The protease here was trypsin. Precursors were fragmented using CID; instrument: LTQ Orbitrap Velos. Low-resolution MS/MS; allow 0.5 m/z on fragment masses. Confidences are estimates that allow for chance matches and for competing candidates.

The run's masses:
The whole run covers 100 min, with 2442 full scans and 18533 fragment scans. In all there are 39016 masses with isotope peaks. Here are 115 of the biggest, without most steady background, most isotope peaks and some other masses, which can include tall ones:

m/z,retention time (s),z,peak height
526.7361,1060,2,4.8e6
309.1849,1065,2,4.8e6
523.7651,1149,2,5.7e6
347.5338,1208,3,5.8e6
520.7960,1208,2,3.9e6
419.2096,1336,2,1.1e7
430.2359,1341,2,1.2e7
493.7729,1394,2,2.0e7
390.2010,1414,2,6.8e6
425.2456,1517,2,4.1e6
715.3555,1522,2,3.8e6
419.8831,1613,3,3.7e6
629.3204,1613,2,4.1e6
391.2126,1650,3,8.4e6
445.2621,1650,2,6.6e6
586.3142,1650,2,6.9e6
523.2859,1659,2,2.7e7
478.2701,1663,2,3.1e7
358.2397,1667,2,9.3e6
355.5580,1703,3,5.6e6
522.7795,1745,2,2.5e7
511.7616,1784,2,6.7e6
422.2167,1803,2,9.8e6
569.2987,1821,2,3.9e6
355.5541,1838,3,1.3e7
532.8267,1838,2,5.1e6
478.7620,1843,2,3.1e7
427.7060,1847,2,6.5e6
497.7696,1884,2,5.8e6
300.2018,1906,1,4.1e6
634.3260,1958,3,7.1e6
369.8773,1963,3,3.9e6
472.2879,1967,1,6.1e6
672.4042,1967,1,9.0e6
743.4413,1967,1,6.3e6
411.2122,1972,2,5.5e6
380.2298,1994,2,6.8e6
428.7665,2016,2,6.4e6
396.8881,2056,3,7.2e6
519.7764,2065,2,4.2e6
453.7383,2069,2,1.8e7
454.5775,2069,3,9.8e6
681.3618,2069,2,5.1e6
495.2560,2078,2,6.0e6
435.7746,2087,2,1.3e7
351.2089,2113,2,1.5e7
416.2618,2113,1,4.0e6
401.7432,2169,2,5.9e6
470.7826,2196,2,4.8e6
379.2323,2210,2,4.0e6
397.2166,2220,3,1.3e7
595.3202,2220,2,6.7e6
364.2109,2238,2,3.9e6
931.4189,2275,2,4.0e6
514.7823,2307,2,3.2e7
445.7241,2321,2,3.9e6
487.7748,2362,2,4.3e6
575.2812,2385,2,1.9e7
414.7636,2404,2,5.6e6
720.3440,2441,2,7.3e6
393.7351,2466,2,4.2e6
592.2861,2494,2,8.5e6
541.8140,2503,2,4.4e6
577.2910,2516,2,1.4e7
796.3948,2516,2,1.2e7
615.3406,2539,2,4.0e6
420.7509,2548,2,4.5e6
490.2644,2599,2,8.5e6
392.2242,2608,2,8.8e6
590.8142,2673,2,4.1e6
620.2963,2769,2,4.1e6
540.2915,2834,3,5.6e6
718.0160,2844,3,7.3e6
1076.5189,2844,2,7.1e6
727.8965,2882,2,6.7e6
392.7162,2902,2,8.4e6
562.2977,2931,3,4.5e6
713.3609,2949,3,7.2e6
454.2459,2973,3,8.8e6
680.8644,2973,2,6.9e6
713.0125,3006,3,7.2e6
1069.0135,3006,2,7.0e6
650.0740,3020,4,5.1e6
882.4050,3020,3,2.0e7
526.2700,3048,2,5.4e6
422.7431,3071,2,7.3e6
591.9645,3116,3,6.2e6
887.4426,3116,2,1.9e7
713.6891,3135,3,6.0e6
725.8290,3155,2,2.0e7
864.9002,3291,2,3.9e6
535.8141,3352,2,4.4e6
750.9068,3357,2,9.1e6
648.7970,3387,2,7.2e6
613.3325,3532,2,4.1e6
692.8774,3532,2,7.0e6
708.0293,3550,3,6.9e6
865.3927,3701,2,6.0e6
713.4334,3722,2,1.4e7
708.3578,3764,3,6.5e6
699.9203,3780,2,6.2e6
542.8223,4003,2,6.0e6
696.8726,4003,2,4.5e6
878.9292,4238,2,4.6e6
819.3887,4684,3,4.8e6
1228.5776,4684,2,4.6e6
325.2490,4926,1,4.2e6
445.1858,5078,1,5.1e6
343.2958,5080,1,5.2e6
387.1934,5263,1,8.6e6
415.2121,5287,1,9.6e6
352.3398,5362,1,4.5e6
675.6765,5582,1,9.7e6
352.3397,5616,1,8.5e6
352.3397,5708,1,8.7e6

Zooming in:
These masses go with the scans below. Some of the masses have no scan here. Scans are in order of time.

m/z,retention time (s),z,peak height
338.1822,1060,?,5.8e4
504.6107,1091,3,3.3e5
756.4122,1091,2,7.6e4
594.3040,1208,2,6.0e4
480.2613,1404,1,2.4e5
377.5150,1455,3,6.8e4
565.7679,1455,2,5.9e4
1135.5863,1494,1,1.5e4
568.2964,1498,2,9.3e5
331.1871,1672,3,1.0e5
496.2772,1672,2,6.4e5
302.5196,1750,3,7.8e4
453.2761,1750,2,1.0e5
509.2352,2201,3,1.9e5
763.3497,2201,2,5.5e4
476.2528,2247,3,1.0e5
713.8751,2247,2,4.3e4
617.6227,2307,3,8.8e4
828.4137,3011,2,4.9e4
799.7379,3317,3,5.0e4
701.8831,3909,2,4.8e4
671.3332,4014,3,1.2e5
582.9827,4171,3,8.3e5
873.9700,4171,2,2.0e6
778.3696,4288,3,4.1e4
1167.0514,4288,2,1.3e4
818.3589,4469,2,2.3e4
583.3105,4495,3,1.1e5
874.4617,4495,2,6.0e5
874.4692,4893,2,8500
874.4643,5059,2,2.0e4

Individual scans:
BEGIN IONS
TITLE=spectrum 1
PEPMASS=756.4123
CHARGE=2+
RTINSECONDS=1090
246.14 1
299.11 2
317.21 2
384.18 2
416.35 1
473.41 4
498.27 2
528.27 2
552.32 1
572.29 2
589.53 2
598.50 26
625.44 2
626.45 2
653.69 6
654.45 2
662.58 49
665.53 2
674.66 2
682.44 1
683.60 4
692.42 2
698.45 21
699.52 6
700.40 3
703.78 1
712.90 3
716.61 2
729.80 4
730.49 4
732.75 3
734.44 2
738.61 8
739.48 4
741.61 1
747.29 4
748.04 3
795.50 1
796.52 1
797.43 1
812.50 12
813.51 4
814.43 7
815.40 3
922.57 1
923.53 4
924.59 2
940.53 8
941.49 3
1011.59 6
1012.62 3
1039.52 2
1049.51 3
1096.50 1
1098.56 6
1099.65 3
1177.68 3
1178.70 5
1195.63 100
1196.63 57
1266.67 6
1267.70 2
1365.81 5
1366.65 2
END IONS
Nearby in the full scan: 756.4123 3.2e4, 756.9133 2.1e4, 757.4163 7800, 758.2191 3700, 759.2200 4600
Suggested sequence: STKPSAQNPQGGIVK
Chance of being right: 99%
Lower-ranked matches: none in contention
Annotation: 299.11 (b3-H2O), 317.21 (b3), 416.35 (y4), 473.41 (y5), 572.29 (b6), 598.50 (y12++), 662.58 (y13++), 698.45 (y7), 699.52 (y7 isotope), 700.40 (b7), 712.90 (y14++), 812.50 (y8), 813.51 (y8 isotope), 814.43 (b8), 815.40 (b8 isotope), 923.53 (y9-NH3), 924.59 (y9-NH3 isotope), 940.53 (y9), 941.49 (y9 isotope), 1039.52 (b10), 1098.56 (y11), 1099.65 (y11 isotope), 1177.68 (y12-H2O), 1178.70 (y12-NH3), 1195.63 (y12), 1196.63 (y12 isotope), 1266.67 (b13), 1267.70 (b13 isotope), 1365.81 (b14), 1366.65 (b14 isotope)

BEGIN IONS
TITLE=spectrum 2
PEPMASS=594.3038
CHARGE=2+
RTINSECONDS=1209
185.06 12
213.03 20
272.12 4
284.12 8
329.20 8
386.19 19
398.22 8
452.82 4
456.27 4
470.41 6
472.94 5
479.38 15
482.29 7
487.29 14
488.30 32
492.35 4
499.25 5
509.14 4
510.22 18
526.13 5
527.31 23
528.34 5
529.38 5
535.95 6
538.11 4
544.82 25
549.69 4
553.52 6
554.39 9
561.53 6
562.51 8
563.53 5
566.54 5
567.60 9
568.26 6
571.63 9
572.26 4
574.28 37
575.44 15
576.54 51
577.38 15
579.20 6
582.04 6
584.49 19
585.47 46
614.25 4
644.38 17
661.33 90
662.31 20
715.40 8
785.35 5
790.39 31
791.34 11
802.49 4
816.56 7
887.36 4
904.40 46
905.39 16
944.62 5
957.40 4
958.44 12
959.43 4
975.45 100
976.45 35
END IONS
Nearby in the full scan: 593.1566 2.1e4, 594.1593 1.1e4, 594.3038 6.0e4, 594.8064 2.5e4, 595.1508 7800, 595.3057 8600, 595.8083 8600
Suggested sequence: VLANESSTGGPR
Chance of being right: 99%
Lower-ranked matches: none in contention
Annotation: 213.03 (b2), 272.12 (y2), 284.12 (b3), 329.20 (y3), 386.19 (y4), 398.22 (b4), 452.82 (y9++), 479.38 (y10-H2O++), 487.29 (y5), 488.30 (y10++), 499.25 (a5), 510.22 (b5-NH3), 527.31 (b5), 528.34 (b5 isotope), 544.82 (y11++), 574.28 (y6), 575.44 (y6 isotope), 585.47 (prec-H2O++), 614.25 (b6), 644.38 (y7-NH3), 661.33 (y7), 662.31 (y7 isotope), 785.35 (b8-NH3), 790.39 (y8), 791.34 (y8 isotope), 802.49 (b8), 887.36 (y9-NH3), 904.40 (y9), 905.39 (y9 isotope), 957.40 (y10-H2O), 958.44 (y10-NH3), 959.43 (y10-NH3 isotope), 975.45 (y10), 976.45 (y10 isotope)

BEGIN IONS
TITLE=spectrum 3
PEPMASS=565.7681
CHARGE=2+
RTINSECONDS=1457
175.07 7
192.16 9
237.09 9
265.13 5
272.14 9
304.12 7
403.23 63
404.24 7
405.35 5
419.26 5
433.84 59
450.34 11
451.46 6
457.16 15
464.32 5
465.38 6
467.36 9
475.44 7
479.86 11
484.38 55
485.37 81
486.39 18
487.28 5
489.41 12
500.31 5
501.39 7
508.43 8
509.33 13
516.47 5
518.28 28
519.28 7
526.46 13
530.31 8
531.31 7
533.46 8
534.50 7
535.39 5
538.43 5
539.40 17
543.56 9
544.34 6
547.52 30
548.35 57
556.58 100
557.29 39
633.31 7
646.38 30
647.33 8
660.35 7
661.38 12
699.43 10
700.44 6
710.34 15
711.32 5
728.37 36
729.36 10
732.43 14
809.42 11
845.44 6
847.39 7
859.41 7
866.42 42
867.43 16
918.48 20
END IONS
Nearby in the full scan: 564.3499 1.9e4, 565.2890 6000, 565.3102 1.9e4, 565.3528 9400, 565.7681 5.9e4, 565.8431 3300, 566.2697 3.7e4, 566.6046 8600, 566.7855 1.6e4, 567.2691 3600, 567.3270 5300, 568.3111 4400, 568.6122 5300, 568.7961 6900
Suggested sequence: YTGYKDMPR
Chance of being right: 99%
Lower-ranked matches: none in contention
Annotation: 175.07 (y1), 237.09 (a2), 265.13 (b2), 272.14 (y2), 304.12 (b3-H2O), 403.23 (y3), 404.24 (y3 isotope), 433.84 (y7++), 484.38 (y8++), 485.37 (b4), 486.39 (b4 isotope), 500.31 (y4-H2O), 518.28 (y4), 519.28 (y4 isotope), 556.58 (prec-H2O++), 646.38 (y5), 647.33 (y5 isotope), 710.34 (b6-H2O), 728.37 (b6), 729.36 (b6 isotope), 809.42 (y6), 859.41 (b7), 866.42 (y7), 867.43 (y7 isotope)

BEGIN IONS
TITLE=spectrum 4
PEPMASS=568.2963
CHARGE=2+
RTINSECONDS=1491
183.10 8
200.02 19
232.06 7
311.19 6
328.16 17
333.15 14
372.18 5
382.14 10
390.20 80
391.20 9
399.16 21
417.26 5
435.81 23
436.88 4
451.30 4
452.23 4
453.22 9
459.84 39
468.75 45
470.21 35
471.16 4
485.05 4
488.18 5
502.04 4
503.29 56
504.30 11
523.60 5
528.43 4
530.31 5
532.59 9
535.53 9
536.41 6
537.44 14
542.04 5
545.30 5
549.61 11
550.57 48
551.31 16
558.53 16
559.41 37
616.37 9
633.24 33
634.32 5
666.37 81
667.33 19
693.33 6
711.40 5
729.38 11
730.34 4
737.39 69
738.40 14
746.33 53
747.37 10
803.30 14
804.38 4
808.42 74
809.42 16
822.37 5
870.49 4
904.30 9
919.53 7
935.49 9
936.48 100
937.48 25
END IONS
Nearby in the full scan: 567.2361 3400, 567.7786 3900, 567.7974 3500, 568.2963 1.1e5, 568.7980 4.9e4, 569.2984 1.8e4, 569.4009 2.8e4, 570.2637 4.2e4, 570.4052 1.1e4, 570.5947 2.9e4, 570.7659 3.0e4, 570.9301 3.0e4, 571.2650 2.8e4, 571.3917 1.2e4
Suggested sequence: AQQAAYIGTGR
Chance of being right: 99%
Lower-ranked matches: none in contention
Annotation: 183.10 (b2-NH3), 200.02 (b2), 232.06 (y2), 311.19 (b3-NH3), 328.16 (b3), 333.15 (y3), 372.18 (y4-H2O), 382.14 (b4-NH3), 390.20 (y4), 391.20 (y4 isotope), 399.16 (b4), 452.23 (b5-H2O), 453.22 (b5-NH3), 468.75 (y9++), 470.21 (b5), 471.16 (b5 isotope), 503.29 (y5), 504.30 (y5 isotope), 559.41 (prec-H2O++), 633.24 (b6), 634.32 (b6 isotope), 666.37 (y6), 667.33 (y6 isotope), 729.38 (b7-NH3), 730.34 (b7-NH3 isotope), 737.39 (y7), 738.40 (y7 isotope), 746.33 (b7), 747.37 (b7 isotope), 803.30 (b8), 804.38 (b8 isotope), 808.42 (y8), 809.42 (y8 isotope), 904.30 (b9), 919.53 (y9-NH3), 936.48 (y9), 937.48 (y9 isotope)

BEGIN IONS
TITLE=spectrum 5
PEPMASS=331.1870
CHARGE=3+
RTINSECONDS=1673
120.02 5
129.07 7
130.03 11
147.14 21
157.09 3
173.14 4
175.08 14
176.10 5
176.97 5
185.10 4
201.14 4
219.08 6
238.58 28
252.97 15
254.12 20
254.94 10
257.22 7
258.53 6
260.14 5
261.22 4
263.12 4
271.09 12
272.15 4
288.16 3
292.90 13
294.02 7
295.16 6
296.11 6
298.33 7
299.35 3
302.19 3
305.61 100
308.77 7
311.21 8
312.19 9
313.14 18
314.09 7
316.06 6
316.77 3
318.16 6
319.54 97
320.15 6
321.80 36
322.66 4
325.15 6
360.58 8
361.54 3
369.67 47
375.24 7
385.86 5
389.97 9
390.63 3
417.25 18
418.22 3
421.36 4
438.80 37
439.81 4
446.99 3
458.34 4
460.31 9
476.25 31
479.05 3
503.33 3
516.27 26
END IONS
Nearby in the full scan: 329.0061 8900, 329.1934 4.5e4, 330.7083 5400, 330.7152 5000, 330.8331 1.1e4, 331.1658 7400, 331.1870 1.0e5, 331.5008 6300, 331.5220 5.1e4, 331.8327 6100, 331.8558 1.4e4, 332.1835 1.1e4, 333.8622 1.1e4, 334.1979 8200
Suggested sequence: RPYVFGPR
Chance of being right: 98%
Lower-ranked matches: none in contention
Annotation: 120.02 (Imm-F), 129.07 (a1), 175.08 (y1), 238.58 (y4++), 254.12 (b2), 311.21 (y3-H2O), 312.19 (y3-NH3), 369.67 (y6++), 417.25 (b3), 476.25 (y4), 516.27 (b4)

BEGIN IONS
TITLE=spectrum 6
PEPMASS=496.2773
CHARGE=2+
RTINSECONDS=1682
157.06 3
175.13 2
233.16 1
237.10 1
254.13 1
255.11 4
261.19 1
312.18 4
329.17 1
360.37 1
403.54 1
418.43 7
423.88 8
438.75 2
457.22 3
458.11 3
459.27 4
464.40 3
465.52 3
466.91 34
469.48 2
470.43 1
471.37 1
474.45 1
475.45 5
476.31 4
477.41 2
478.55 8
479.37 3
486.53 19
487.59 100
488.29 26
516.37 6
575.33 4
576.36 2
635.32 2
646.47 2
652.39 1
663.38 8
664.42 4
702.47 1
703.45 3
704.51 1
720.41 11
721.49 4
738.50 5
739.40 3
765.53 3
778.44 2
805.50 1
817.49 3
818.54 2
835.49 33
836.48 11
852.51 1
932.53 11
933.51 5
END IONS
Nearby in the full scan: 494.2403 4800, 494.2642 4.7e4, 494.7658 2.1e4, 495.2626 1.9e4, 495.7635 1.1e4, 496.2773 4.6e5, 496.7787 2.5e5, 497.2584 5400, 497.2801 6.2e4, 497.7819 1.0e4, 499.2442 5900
Suggested sequence: RPYVFGPR
Chance of being right: 99%
Lower-ranked matches: none in contention
Annotation: 157.06 (y1-H2O), 175.13 (y1), 255.11 (y2-NH3), 312.18 (y3-NH3), 418.43 (y7++), 459.27 (y4-NH3), 487.59 (prec-H2O++), 516.37 (b4), 575.33 (y5), 576.36 (y5 isotope), 663.38 (b5), 664.42 (b5 isotope), 703.45 (b6-NH3), 704.51 (b6-NH3 isotope), 720.41 (b6), 738.50 (y6), 739.40 (y6 isotope), 817.49 (b7), 835.49 (y7), 836.48 (y7 isotope)

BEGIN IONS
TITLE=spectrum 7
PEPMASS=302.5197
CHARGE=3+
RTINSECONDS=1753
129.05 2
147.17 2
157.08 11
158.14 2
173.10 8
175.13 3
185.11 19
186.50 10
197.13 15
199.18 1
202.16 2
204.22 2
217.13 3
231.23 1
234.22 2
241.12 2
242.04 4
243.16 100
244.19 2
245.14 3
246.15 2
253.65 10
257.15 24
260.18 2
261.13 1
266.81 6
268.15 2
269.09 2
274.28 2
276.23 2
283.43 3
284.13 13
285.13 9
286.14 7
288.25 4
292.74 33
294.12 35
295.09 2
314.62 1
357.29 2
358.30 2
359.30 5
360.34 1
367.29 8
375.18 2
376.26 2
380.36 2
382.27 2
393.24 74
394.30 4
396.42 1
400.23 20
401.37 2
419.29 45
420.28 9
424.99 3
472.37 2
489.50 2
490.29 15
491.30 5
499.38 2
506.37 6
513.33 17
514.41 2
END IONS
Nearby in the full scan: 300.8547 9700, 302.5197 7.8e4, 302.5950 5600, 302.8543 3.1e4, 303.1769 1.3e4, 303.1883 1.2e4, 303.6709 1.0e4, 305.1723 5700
Suggested sequence: GDKVIVFK
Chance of being right: 99%
Lower-ranked matches: none in contention
Annotation: 147.17 (y1), 173.10 (b2), 197.13 (y3++), 253.65 (y4++), 257.15 (b5++), 284.13 (b3-NH3), 294.12 (y2), 367.29 (y6++), 393.24 (y3), 394.30 (y3 isotope), 400.23 (b4), 401.37 (b4 isotope), 424.99 (y7++), 506.37 (y4), 513.33 (b5), 514.41 (b5 isotope)

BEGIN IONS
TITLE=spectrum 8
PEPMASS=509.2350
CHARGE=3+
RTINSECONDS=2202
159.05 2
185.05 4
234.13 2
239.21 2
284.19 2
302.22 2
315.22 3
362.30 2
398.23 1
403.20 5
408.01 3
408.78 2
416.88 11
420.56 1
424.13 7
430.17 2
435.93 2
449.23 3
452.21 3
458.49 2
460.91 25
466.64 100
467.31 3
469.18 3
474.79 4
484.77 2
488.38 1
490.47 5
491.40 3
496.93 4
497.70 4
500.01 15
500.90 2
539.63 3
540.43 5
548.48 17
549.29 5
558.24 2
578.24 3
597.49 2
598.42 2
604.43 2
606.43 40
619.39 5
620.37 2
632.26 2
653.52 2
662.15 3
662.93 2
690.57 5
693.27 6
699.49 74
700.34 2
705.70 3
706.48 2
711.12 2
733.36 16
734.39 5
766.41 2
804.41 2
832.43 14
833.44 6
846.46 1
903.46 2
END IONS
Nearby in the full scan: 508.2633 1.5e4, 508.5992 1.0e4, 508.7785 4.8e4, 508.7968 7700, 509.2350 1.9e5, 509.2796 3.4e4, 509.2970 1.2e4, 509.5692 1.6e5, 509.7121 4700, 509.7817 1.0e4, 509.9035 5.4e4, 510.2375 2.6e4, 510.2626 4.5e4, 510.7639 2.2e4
Suggested sequence: GAWDQKFDESNTK
Chance of being right: 99%
Lower-ranked matches: none in contention
Annotation: 159.05 (Imm-W), 315.22 (b3), 416.88 (b7++), 430.17 (b4), 449.23 (y4), 460.91 (y11-H2O+++ or y11-NH3+++), 466.64 (y11+++), 474.79 (b8++), 548.48 (y9++), 578.24 (y5), 606.43 (y10++), 693.27 (y6), 699.49 (y11++)

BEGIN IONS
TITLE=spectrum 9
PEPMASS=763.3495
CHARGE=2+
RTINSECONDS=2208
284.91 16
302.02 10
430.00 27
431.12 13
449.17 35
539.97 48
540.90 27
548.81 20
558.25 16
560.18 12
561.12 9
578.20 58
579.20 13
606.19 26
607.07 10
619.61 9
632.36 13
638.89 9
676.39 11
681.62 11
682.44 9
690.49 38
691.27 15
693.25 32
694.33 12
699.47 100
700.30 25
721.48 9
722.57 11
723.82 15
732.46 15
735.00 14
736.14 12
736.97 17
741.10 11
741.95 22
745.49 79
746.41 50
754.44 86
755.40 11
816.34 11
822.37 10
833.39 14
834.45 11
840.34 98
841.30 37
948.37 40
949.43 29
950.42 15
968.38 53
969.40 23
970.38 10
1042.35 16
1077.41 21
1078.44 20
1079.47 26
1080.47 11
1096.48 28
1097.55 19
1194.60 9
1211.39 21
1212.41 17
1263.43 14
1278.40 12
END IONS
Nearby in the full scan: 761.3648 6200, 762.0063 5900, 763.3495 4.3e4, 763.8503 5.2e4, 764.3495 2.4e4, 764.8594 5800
Same neutral mass as scan 8, at another charge and at about the same time. The peaks in common include that scan's b4, y4, y5, y6, y9++, y10++ and y11++.
Suggested sequence: GAWDQKFDESNTK
Chance of being right: 99%
Lower-ranked matches: none in contention
Annotation: 430.00 (b4), 449.17 (y4), 548.81 (y9++), 558.25 (b5), 560.18 (y5-H2O), 578.20 (y5), 579.20 (y5 isotope), 606.19 (y10++), 690.49 (b12++ or y11-H2O++), 693.25 (y6), 694.33 (y6 isotope), 699.47 (y11++), 735.00 (y12++), 754.44 (prec-H2O++), 816.34 (b7-NH3), 833.39 (b7), 840.34 (y7), 841.30 (y7 isotope), 948.37 (b8), 949.43 (b8 isotope), 968.38 (y8), 969.40 (y8 isotope), 1077.41 (b9), 1079.47 (y9-NH3), 1080.47 (y9-NH3 isotope), 1096.48 (y9), 1097.55 (y9 isotope), 1211.39 (y10), 1212.41 (y10 isotope), 1278.40 (b11)

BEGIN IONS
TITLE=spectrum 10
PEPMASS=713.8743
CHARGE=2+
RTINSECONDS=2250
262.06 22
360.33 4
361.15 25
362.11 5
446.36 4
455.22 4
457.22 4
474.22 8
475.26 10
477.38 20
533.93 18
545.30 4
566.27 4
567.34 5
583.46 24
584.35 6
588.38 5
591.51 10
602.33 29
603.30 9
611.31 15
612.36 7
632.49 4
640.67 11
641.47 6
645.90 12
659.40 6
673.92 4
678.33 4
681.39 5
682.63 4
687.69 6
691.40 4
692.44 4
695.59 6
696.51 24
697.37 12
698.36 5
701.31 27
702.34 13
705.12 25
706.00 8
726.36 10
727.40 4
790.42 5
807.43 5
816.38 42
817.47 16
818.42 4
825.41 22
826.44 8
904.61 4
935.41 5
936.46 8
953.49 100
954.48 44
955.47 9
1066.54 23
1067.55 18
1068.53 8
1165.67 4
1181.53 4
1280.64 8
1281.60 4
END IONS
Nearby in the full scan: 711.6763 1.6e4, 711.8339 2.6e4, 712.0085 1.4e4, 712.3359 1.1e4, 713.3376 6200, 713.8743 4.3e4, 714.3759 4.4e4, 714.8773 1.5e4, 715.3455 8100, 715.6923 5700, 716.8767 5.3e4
Suggested sequence: FNVIHDVGANNVK
Chance of being right: 99%
Lower-ranked matches: none in contention
Annotation: 262.06 (b2), 360.33 (y3), 361.15 (b3), 362.11 (b3 isotope), 446.36 (a4), 477.38 (y9++ or b9++), 533.93 (y10++), 545.30 (y5), 583.46 (y11++ or a5), 591.51 (b11++), 602.33 (y6), 603.30 (y6 isotope), 611.31 (b5), 612.36 (b5 isotope), 640.67 (y12++ or b12++), 701.31 (y7), 702.34 (y7 isotope), 705.12 (prec-H2O++), 726.36 (b6), 727.40 (b6 isotope), 807.43 (b7-H2O), 816.38 (y8), 817.47 (y8 isotope), 825.41 (b7), 826.44 (b7 isotope), 953.49 (y9), 954.48 (y9 isotope), 1066.54 (y10), 1067.55 (b10), 1068.53 (b10 isotope), 1165.67 (y11), 1181.53 (b11), 1280.64 (b12), 1281.60 (b12 isotope)

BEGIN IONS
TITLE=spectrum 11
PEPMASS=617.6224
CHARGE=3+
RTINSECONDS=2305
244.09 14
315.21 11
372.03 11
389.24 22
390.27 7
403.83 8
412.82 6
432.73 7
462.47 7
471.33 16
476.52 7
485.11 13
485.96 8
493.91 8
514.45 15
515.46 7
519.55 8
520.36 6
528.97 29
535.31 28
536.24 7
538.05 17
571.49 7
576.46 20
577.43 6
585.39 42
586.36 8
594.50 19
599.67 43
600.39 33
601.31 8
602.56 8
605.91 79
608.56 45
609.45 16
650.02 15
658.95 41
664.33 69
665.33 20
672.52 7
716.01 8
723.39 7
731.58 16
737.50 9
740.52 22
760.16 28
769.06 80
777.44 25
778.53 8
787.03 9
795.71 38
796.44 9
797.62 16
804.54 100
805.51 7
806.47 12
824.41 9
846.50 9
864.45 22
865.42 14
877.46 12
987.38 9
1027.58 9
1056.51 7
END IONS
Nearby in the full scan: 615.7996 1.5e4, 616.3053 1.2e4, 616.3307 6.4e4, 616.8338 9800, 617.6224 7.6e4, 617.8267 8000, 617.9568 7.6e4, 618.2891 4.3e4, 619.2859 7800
Suggested sequence: EHGVENASYSIEYGAPK
Chance of being right: 99%
Lower-ranked matches: none in contention
Annotation: 244.09 (y2), 315.21 (y3), 372.03 (y4), 389.24 (y7++), 403.83 (b8-H2O++), 412.82 (b8++), 432.73 (y8++), 514.45 (y9++), 528.97 (b10-H2O++), 535.31 (y5), 536.24 (y5 isotope), 538.05 (b10++), 585.39 (b11-H2O++), 594.50 (b11++), 658.95 (b12++), 664.33 (y6), 665.33 (y6 isotope), 731.58 (b13-H2O++), 737.50 (b7), 740.52 (b13++), 769.06 (b14++), 777.44 (y7), 778.53 (y7 isotope), 804.54 (b15++), 824.41 (b8), 864.45 (y8), 865.42 (y8 isotope), 987.38 (b9), 1027.58 (y9), 1056.51 (b10-H2O)

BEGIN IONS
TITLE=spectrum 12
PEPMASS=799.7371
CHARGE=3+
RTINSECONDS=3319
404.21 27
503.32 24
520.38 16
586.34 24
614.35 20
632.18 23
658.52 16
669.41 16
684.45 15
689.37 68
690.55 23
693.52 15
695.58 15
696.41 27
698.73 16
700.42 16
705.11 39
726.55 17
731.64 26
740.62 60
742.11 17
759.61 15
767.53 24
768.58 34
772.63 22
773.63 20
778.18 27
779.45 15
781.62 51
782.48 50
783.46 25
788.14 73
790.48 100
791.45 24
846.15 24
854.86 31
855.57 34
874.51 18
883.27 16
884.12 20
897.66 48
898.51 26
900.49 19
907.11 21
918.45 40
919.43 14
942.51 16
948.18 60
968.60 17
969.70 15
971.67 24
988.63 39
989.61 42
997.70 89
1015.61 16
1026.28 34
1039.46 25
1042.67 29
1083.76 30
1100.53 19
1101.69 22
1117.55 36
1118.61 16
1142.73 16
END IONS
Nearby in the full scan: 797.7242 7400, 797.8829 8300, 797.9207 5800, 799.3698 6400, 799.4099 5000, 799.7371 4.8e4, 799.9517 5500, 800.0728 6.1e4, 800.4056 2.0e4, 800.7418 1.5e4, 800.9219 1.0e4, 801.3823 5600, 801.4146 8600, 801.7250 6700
Suggested sequence: DKNVEPTIAAIQGAAQTGEVGDGR
Chance of being right: 99%
Lower-ranked matches: none in contention
Annotation: 404.21 (y4), 503.32 (y5), 520.38 (b10++), 586.34 (b5), 614.35 (y6-H2O or y13-H2O++), 669.41 (b13++), 689.37 (y7), 690.55 (y7 isotope), 705.11 (b14++), 740.62 (b15++), 790.48 (y8), 791.45 (y8 isotope), 846.15 (b17-H2O++), 854.86 (b17++), 874.51 (b18-H2O++), 900.49 (y9-H2O), 918.45 (y9), 919.43 (y9 isotope), 948.18 (b19++), 968.60 (b9), 989.61 (y10), 997.70 (b20++), 1026.28 (b21++), 1083.76 (b22++), 1100.53 (y12-NH3), 1117.55 (y12), 1118.61 (y12 isotope)

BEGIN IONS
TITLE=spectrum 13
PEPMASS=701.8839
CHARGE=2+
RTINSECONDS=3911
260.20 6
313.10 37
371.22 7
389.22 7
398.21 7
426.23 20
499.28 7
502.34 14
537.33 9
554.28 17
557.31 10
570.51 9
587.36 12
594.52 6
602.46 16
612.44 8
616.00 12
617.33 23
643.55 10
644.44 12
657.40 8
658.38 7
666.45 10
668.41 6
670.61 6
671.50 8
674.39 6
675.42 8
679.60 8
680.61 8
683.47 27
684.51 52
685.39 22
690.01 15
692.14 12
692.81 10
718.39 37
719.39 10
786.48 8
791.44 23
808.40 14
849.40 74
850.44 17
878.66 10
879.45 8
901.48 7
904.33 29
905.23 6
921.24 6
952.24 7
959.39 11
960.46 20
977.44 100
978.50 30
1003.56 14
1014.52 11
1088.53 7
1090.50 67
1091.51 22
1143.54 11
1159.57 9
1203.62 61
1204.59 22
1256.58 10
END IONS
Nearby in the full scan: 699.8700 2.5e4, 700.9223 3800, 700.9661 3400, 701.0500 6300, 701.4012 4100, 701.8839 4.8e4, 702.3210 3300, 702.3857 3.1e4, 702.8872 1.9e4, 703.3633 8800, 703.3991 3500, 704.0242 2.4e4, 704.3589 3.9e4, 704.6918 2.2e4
Suggested sequence: AQLLQMTDLELK
Chance of being right: 99%
Lower-ranked matches: none in contention
Annotation: 260.20 (y2), 313.10 (b3), 371.22 (y3-H2O), 389.22 (y3), 398.21 (a4), 426.23 (b4), 502.34 (y4), 537.33 (b5-NH3), 554.28 (b5), 602.46 (y10++), 617.33 (y5), 666.45 (y11++), 668.41 (b6-NH3), 692.81 (prec-H2O++), 718.39 (y6), 719.39 (y6 isotope), 786.48 (b7), 849.40 (y7), 850.44 (y7 isotope), 901.48 (b8), 960.46 (y8-NH3), 977.44 (y8), 978.50 (y8 isotope), 1014.52 (b9), 1090.50 (y9), 1091.51 (y9 isotope), 1143.54 (b10), 1203.62 (y10), 1204.59 (y10 isotope), 1256.58 (b11)

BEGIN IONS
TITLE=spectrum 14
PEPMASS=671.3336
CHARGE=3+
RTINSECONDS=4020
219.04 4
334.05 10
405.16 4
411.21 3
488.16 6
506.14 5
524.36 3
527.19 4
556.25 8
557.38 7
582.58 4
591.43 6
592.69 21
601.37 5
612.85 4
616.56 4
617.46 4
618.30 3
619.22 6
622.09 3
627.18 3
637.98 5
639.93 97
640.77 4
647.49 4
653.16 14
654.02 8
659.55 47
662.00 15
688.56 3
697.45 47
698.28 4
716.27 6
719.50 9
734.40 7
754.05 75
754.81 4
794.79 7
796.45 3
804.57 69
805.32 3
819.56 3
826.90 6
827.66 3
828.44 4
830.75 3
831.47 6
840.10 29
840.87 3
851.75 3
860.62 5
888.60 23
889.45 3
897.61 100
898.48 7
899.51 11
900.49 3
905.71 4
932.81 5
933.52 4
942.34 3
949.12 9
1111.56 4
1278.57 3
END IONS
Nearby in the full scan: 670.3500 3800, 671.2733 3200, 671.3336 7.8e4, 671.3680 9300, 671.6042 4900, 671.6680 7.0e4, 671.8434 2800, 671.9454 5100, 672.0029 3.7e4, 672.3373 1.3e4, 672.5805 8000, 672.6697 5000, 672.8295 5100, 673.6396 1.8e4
Suggested sequence: FADATLDPQWIHVDVER
Chance of being right: 99%
Lower-ranked matches: none in contention
Annotation: 219.04 (b2), 334.05 (b3), 405.16 (b4), 488.16 (b5-H2O), 506.14 (b5), 527.19 (y8++), 592.69 (y15-H2O+++), 619.22 (b6), 639.93 (y10++), 697.45 (y11++), 716.27 (b7-H2O), 734.40 (b7), 754.05 (y12++), 804.57 (y13++), 840.10 (y14++), 888.60 (y15-H2O++), 897.61 (y15++), 932.81 (y16++), 1278.57 (y10)

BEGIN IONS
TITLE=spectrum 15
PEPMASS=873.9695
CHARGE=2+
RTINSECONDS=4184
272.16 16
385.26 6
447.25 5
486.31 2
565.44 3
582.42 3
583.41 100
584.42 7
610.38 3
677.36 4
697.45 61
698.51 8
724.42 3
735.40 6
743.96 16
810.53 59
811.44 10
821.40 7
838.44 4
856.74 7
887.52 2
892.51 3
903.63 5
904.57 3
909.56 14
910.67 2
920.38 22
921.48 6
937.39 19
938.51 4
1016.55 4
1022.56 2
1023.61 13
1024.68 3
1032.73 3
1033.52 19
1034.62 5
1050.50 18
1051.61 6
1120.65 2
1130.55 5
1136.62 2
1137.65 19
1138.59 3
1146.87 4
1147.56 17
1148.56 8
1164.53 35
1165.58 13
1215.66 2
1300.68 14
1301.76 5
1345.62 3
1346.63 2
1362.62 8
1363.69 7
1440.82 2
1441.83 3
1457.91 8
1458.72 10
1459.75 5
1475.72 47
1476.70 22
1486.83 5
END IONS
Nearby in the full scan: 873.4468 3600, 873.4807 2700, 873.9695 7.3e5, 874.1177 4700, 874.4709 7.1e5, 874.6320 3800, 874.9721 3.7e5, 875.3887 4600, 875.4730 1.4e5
Suggested sequence: FIWYNNVINPTLPR
Chance of being right: 99%
Lower-ranked matches: none in contention
Annotation: 272.16 (y2), 385.26 (y3), 447.25 (b3), 486.31 (y4), 582.42 (a4), 583.41 (y5), 584.42 (y5 isotope), 610.38 (b4), 697.45 (y6), 698.51 (y6 isotope), 724.42 (b5), 743.96 (y12++), 810.53 (y7), 811.44 (y7 isotope), 821.40 (b6-NH3), 838.44 (b6), 892.51 (y8-NH3), 909.56 (y8), 910.67 (y8 isotope), 920.38 (b7-NH3), 921.48 (b7-NH3 isotope), 937.39 (b7), 938.51 (b7 isotope), 1022.56 (a8), 1023.61 (y9), 1024.68 (y9 isotope), 1033.52 (b8-NH3), 1034.62 (b8-NH3 isotope), 1050.50 (b8), 1051.61 (b8 isotope), 1120.65 (y10-NH3), 1136.62 (a9), 1137.65 (y10), 1138.59 (y10 isotope), 1147.56 (b9-NH3), 1148.56 (b9-NH3 isotope), 1164.53 (b9), 1165.58 (b9 isotope), 1300.68 (y11), 1301.76 (y11 isotope), 1345.62 (b11-NH3), 1346.63 (b11-NH3 isotope), 1362.62 (b11), 1363.69 (b11 isotope), 1458.72 (b12-NH3), 1459.75 (b12-NH3 isotope), 1475.72 (b12), 1476.70 (b12 isotope), 1486.83 (y12)

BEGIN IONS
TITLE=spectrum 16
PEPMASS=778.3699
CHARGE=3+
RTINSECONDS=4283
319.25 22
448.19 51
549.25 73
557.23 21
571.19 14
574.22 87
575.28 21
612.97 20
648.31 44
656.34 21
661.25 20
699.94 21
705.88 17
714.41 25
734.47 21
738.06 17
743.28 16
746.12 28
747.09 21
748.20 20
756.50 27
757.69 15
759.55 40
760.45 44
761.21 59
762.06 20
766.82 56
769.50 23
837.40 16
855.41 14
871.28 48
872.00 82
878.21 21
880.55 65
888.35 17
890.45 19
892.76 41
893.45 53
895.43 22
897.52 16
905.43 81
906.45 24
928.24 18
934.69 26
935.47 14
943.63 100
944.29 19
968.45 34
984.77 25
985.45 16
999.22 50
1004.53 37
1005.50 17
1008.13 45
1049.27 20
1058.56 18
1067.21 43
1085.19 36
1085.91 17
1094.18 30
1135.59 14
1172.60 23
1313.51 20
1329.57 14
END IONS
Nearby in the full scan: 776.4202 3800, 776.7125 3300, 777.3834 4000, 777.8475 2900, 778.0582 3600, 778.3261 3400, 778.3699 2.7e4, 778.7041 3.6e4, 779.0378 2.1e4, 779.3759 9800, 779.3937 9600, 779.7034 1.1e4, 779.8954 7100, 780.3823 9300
Suggested sequence: AFQNISSFDTSMVEQVTETAK
Chance of being right: 99%
Lower-ranked matches: none in contention
Annotation: 319.25 (y3), 448.19 (y4), 549.25 (y5), 557.23 (b5-NH3), 574.22 (b5), 575.28 (b5 isotope), 648.31 (y6), 656.34 (b12-H2O++), 661.25 (b6), 705.88 (b13-H2O++), 880.55 (y16++), 888.35 (y8-NH3), 892.76 (b16++), 895.43 (b8), 905.43 (y8), 906.45 (y8 isotope), 943.63 (b17++), 1004.53 (y9), 1005.50 (y9 isotope), 1008.13 (b18++), 1085.19 (b20-H2O++), 1094.18 (b20++), 1135.59 (y10), 1329.57 (b12)

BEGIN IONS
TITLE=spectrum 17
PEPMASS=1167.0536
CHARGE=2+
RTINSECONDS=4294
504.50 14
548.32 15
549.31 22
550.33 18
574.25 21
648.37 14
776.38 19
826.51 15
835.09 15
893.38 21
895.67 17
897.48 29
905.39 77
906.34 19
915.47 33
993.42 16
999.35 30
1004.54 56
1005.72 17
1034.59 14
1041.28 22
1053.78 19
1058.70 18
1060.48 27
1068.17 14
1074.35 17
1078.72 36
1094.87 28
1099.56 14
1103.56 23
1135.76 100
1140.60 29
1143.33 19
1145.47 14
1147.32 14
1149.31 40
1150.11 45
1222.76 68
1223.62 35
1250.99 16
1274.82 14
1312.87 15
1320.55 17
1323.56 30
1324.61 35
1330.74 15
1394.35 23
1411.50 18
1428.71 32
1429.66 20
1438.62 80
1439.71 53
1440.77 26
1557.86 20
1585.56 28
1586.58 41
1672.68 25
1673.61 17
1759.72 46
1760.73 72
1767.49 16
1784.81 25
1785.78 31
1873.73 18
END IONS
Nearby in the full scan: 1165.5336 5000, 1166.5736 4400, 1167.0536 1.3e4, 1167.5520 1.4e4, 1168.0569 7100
Same neutral mass as scan 16, in a different charge state and at about the same time. Shared peaks include scan 16's b5, y5, y6, y8, y9 and y10.
Suggested sequence: AFQNISSFDTSMVEQVTETAK
Chance of being right: 99%
Lower-ranked matches: none in contention
Annotation: 549.31 (y5), 574.25 (b5), 648.37 (y6), 776.38 (y7), 905.39 (y8), 906.34 (y8 isotope), 993.42 (b9-NH3), 1004.54 (y9), 1005.72 (y9 isotope), 1135.76 (y10), 1222.76 (y11), 1223.62 (y11 isotope), 1323.56 (y12), 1411.50 (b13-NH3), 1428.71 (b13), 1429.66 (b13 isotope), 1438.62 (y13), 1439.71 (y13 isotope), 1557.86 (b14), 1585.56 (y14), 1672.68 (y15), 1673.61 (y15 isotope), 1759.72 (y16), 1784.81 (b16), 1785.78 (b16 isotope)

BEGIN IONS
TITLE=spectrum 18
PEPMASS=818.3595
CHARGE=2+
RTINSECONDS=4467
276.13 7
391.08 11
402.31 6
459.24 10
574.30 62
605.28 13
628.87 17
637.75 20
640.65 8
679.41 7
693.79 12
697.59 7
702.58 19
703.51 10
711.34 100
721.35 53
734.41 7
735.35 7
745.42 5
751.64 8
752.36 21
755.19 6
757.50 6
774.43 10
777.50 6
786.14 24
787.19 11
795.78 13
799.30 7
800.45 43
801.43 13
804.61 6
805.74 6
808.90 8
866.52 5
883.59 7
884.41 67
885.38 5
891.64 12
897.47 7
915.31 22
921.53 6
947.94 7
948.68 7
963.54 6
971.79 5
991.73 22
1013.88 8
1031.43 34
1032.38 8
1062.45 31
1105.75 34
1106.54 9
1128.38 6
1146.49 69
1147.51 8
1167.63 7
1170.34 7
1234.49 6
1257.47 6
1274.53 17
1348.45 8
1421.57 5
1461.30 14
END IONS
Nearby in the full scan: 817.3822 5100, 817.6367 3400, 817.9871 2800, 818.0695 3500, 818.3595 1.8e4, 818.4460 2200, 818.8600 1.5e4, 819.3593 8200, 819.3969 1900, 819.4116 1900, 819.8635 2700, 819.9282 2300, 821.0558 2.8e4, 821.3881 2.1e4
Suggested sequence: DVFQDFYM(+15.99)N(+0.98)GNLR
Chance of being right: 98%
Lower-ranked matches: none in contention
Annotation: 402.31 (y3), 459.24 (y4), 574.30 (y5), 605.28 (b5), 628.87 (y10-H2O++), 637.75 (y10++), 711.34 (y11++), 721.35 (y6), 734.41 (b6-H2O), 752.36 (b6), 884.41 (y7), 885.38 (y7 isotope), 897.47 (b7-H2O), 915.31 (b7), 1031.43 (y8), 1032.38 (y8 isotope), 1062.45 (b8), 1146.49 (y9), 1147.51 (y9 isotope), 1234.49 (b10), 1257.47 (y10-NH3), 1274.53 (y10), 1348.45 (b11), 1421.57 (y11)

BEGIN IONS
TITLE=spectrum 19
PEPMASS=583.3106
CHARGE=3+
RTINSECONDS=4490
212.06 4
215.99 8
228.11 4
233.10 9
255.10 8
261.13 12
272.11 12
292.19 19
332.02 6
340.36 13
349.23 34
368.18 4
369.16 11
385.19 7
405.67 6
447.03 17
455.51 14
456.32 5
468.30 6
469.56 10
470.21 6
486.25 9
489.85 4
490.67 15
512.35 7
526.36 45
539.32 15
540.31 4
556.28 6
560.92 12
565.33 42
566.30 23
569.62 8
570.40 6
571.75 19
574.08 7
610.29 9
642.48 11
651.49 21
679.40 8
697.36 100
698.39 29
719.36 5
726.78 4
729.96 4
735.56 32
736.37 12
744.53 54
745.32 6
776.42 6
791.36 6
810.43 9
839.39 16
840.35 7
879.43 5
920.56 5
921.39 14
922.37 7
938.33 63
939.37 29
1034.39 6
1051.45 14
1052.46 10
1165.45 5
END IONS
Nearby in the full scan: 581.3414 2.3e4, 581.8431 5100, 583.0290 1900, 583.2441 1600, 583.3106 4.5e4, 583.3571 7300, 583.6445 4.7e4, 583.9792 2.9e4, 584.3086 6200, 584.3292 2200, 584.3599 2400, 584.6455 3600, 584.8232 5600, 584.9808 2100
Compared with scan 15, the neutral mass is about 0.99 Da heavier. Shared peaks include that scan's b4, y2, y3, y4, y6 and y7.
Suggested sequence: FIWYN(+0.98)NVINPTLPR
Chance of being right: 65%
Lower-ranked matches: FIWYNN(+0.98)VINPTLPR 35%
Too few site-determining ions to place the modification firmly.
Annotation for the first candidate: 233.10 (a2), 255.10 (y2-NH3), 261.13 (b2), 272.11 (y2), 292.19 (y5++), 349.23 (y6++), 368.18 (y3-NH3), 385.19 (y3), 405.67 (y7++), 455.51 (y8++), 468.30 (y4-H2O), 469.56 (b7++), 486.25 (y4), 512.35 (y9++), 526.36 (b8++), 560.92 (y10-H2O++), 565.33 (y5-H2O), 569.62 (y10++), 610.29 (b4), 642.48 (y11-H2O++), 651.49 (y11++), 679.40 (y6-H2O), 697.36 (y6), 698.39 (y6 isotope), 729.96 (b12-H2O++), 735.56 (y12-H2O++), 744.53 (y12++), 810.43 (y7), 839.39 (b6), 840.35 (b6 isotope), 921.39 (b7-NH3), 922.37 (b7-NH3 isotope), 938.33 (b7), 939.37 (b7 isotope), 1051.45 (b8), 1052.46 (b8 isotope), 1165.45 (b9)

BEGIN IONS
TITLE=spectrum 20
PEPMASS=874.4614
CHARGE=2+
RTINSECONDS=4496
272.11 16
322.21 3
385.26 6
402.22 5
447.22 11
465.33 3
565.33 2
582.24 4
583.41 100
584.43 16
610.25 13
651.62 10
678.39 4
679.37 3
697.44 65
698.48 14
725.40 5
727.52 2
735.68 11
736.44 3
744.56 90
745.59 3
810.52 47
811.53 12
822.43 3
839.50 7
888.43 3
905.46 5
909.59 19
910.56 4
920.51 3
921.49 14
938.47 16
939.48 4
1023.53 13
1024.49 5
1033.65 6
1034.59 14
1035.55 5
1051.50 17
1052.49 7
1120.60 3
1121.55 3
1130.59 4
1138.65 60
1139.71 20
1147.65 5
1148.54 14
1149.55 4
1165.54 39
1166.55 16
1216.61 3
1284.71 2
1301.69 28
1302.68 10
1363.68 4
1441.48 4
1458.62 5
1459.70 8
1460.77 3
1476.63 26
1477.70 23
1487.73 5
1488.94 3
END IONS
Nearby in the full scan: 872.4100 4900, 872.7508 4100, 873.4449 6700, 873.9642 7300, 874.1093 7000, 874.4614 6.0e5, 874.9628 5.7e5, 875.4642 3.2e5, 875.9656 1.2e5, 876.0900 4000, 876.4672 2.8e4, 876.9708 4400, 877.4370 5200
Compared with scan 15, the neutral mass is about 0.98 Da heavier. Shared peaks include scan 15's b4, y2, y3, y5, y6, y7, y8 and y9.
Suggested sequence: FIWYN(+0.98)NVINPTLPR
Chance of being right: 95%
Lower-ranked matches: FIWYNN(+0.98)VINPTLPR 5%
Too few site-determining ions to place the modification firmly.
Annotation for the first candidate: 272.11 (y2), 385.26 (y3), 447.22 (b3), 565.33 (y5-H2O), 582.24 (a4), 583.41 (y5), 584.43 (y5 isotope), 610.25 (b4), 651.62 (y11++), 697.44 (y6), 698.48 (y6 isotope), 725.40 (b5), 744.56 (y12++), 810.52 (y7), 811.53 (y7 isotope), 822.43 (b6-NH3), 839.50 (b6), 909.59 (y8), 910.56 (y8 isotope), 920.51 (b7-H2O), 921.49 (b7-NH3), 938.47 (b7), 939.48 (b7 isotope), 1023.53 (y9), 1024.49 (y9 isotope), 1033.65 (b8-H2O), 1034.59 (b8-NH3), 1035.55 (b8-NH3 isotope), 1051.50 (b8), 1052.49 (b8 isotope), 1120.60 (y10-H2O), 1138.65 (y10), 1139.71 (y10 isotope), 1147.65 (b9-H2O), 1148.54 (b9-NH3), 1149.55 (b9-NH3 isotope), 1165.54 (b9), 1166.55 (b9 isotope), 1284.71 (y11-NH3), 1301.69 (y11), 1302.68 (y11 isotope), 1363.68 (b11), 1459.70 (b12-NH3), 1460.77 (b12-NH3 isotope), 1476.63 (b12), 1477.70 (b12 isotope), 1487.73 (y12)

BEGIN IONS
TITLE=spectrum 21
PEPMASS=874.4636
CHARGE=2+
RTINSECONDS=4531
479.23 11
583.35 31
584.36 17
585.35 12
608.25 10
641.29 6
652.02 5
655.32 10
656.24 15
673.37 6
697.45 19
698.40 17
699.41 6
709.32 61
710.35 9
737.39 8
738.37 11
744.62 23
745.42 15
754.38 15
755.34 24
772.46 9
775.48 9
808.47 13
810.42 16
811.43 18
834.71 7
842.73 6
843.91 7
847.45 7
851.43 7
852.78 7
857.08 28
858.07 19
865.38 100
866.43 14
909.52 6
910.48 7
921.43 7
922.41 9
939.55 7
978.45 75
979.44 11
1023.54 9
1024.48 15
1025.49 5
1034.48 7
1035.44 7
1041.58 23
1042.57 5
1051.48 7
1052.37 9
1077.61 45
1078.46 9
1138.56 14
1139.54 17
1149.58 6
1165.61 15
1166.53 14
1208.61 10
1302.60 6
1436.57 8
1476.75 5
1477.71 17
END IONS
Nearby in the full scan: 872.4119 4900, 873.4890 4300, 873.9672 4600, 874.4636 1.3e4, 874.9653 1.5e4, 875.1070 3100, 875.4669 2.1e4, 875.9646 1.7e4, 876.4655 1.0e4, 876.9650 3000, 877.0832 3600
The same precursor as scan 20. A modification may sit on another residue here, which would move the fragments between the two sites. Shared peaks include scan 20's b9, b12, y5, y6, y7, y8, y10 and y12++.
Suggested sequence: FIWYNN(+0.98)VINPTLPR
Chance of being right: 55%
Lower-ranked matches: FIWYN(+0.98)NVINPTLPR 40%
Too few site-determining ions to place the modification firmly.
Annotation for the first candidate: 583.35 (y5), 697.45 (y6), 744.62 (y12++), 810.42 (y7), 811.43 (a6), 865.38 (prec-H2O++), 909.52 (y8), 910.48 (a7), 921.43 (b7-NH3), 1023.54 (a8), 1024.48 (y9), 1025.49 (y9 isotope), 1034.48 (b8-NH3), 1051.48 (b8), 1138.56 (y10), 1165.61 (b9), 1166.53 (b9 isotope), 1476.75 (b12)

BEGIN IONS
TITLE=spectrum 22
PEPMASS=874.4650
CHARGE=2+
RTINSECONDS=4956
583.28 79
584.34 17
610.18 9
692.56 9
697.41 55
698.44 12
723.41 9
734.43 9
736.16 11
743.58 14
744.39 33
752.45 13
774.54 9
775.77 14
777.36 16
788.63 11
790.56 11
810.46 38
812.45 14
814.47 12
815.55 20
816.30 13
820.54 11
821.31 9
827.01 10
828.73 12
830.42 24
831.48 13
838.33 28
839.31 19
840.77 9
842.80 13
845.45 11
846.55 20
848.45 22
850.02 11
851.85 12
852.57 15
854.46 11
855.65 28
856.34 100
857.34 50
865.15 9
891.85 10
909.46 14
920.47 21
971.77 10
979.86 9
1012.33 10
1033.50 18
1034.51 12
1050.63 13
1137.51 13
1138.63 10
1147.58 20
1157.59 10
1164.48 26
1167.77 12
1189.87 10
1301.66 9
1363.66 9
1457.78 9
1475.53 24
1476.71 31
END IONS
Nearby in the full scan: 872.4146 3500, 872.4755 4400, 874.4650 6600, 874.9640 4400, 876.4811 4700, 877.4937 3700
Suggested sequence: FIWYNNVINPTLPR picked at isotope +1
Chance of being right: 40%
Lower-ranked matches: FIWYNN(+0.98)VINPTLPR 40%; FIWYN(+0.98)NVINPTLPR 10%
Annotation for the first candidate: 583.28 (y5), 584.34 (y5 isotope), 610.18 (b4), 697.41 (y6), 698.44 (y6 isotope), 744.39 (y12++), 810.46 (y7), 838.33 (b6), 839.31 (b6 isotope), 865.15 (prec-H2O++), 909.46 (y8), 1137.51 (y10), 1138.63 (y10 isotope), 1164.48 (b9), 1457.78 (b12-H2O)

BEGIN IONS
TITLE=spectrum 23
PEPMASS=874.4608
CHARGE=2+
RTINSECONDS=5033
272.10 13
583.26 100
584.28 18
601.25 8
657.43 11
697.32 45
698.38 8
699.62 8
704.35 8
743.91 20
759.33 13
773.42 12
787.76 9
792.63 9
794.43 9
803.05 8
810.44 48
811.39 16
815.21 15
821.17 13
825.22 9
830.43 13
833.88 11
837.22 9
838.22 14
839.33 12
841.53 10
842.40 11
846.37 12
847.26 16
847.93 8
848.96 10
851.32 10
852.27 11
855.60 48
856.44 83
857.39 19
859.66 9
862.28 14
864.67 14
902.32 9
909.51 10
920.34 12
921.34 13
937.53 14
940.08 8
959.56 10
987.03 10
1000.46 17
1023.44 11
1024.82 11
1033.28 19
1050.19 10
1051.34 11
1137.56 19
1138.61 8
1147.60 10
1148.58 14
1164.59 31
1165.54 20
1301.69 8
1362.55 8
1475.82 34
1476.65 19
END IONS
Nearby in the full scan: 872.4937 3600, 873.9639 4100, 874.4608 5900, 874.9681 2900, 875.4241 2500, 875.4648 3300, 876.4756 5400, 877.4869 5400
Suggested sequence: FIWYN(+0.98)NVINPTLPR
Chance of being right: 45%
Lower-ranked matches: FIWYNN(+0.98)VINPTLPR 45%
Too few site-determining ions to place the modification firmly.
Annotation for the first candidate: 272.10 (y2), 583.26 (y5), 584.28 (y5 isotope), 697.32 (y6), 698.38 (y6 isotope), 810.44 (y7), 811.39 (y7 isotope), 839.33 (b6), 909.51 (y8), 920.34 (b7-H2O), 921.34 (b7-NH3), 1023.44 (y9), 1051.34 (b8), 1301.69 (y11)

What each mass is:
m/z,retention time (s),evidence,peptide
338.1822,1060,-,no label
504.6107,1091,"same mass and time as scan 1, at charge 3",STKPSAQNPQGGIVK
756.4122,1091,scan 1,STKPSAQNPQGGIVK
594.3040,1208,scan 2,VLANESSTGGPR
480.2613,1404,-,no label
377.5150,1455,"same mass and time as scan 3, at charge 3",YTGYKDMPR
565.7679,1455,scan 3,YTGYKDMPR
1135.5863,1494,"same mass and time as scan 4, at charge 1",AQQAAYIGTGR
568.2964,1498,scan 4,AQQAAYIGTGR
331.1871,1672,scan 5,RPYVFGPR
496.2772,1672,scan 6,RPYVFGPR
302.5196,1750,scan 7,GDKVIVFK
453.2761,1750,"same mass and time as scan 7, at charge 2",GDKVIVFK
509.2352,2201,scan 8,GAWDQKFDESNTK
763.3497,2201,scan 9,GAWDQKFDESNTK
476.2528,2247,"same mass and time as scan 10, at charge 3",FNVIHDVGANNVK
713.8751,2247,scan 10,FNVIHDVGANNVK
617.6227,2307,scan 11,EHGVENASYSIEYGAPK
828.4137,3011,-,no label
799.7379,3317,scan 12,DKNVEPTIAAIQGAAQTGEVGDGR
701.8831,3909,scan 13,AQLLQMTDLELK
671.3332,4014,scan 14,FADATLDPQWIHVDVER
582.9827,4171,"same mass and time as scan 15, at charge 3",FIWYNNVINPTLPR
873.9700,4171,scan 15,FIWYNNVINPTLPR
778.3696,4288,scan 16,AFQNISSFDTSMVEQVTETAK
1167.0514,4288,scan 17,AFQNISSFDTSMVEQVTETAK
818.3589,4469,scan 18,DVFQDFYM(+15.99)N(+0.98)GNLR
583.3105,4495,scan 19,FIWYN(+0.98)NVINPTLPR (site uncertain)
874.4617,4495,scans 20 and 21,FIWYN(+0.98)NVINPTLPR (site uncertain)
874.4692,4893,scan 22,FIWYNNVINPTLPR picked at isotope +1 (modification uncertain)
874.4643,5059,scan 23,FIWYN(+0.98)NVINPTLPR (site uncertain)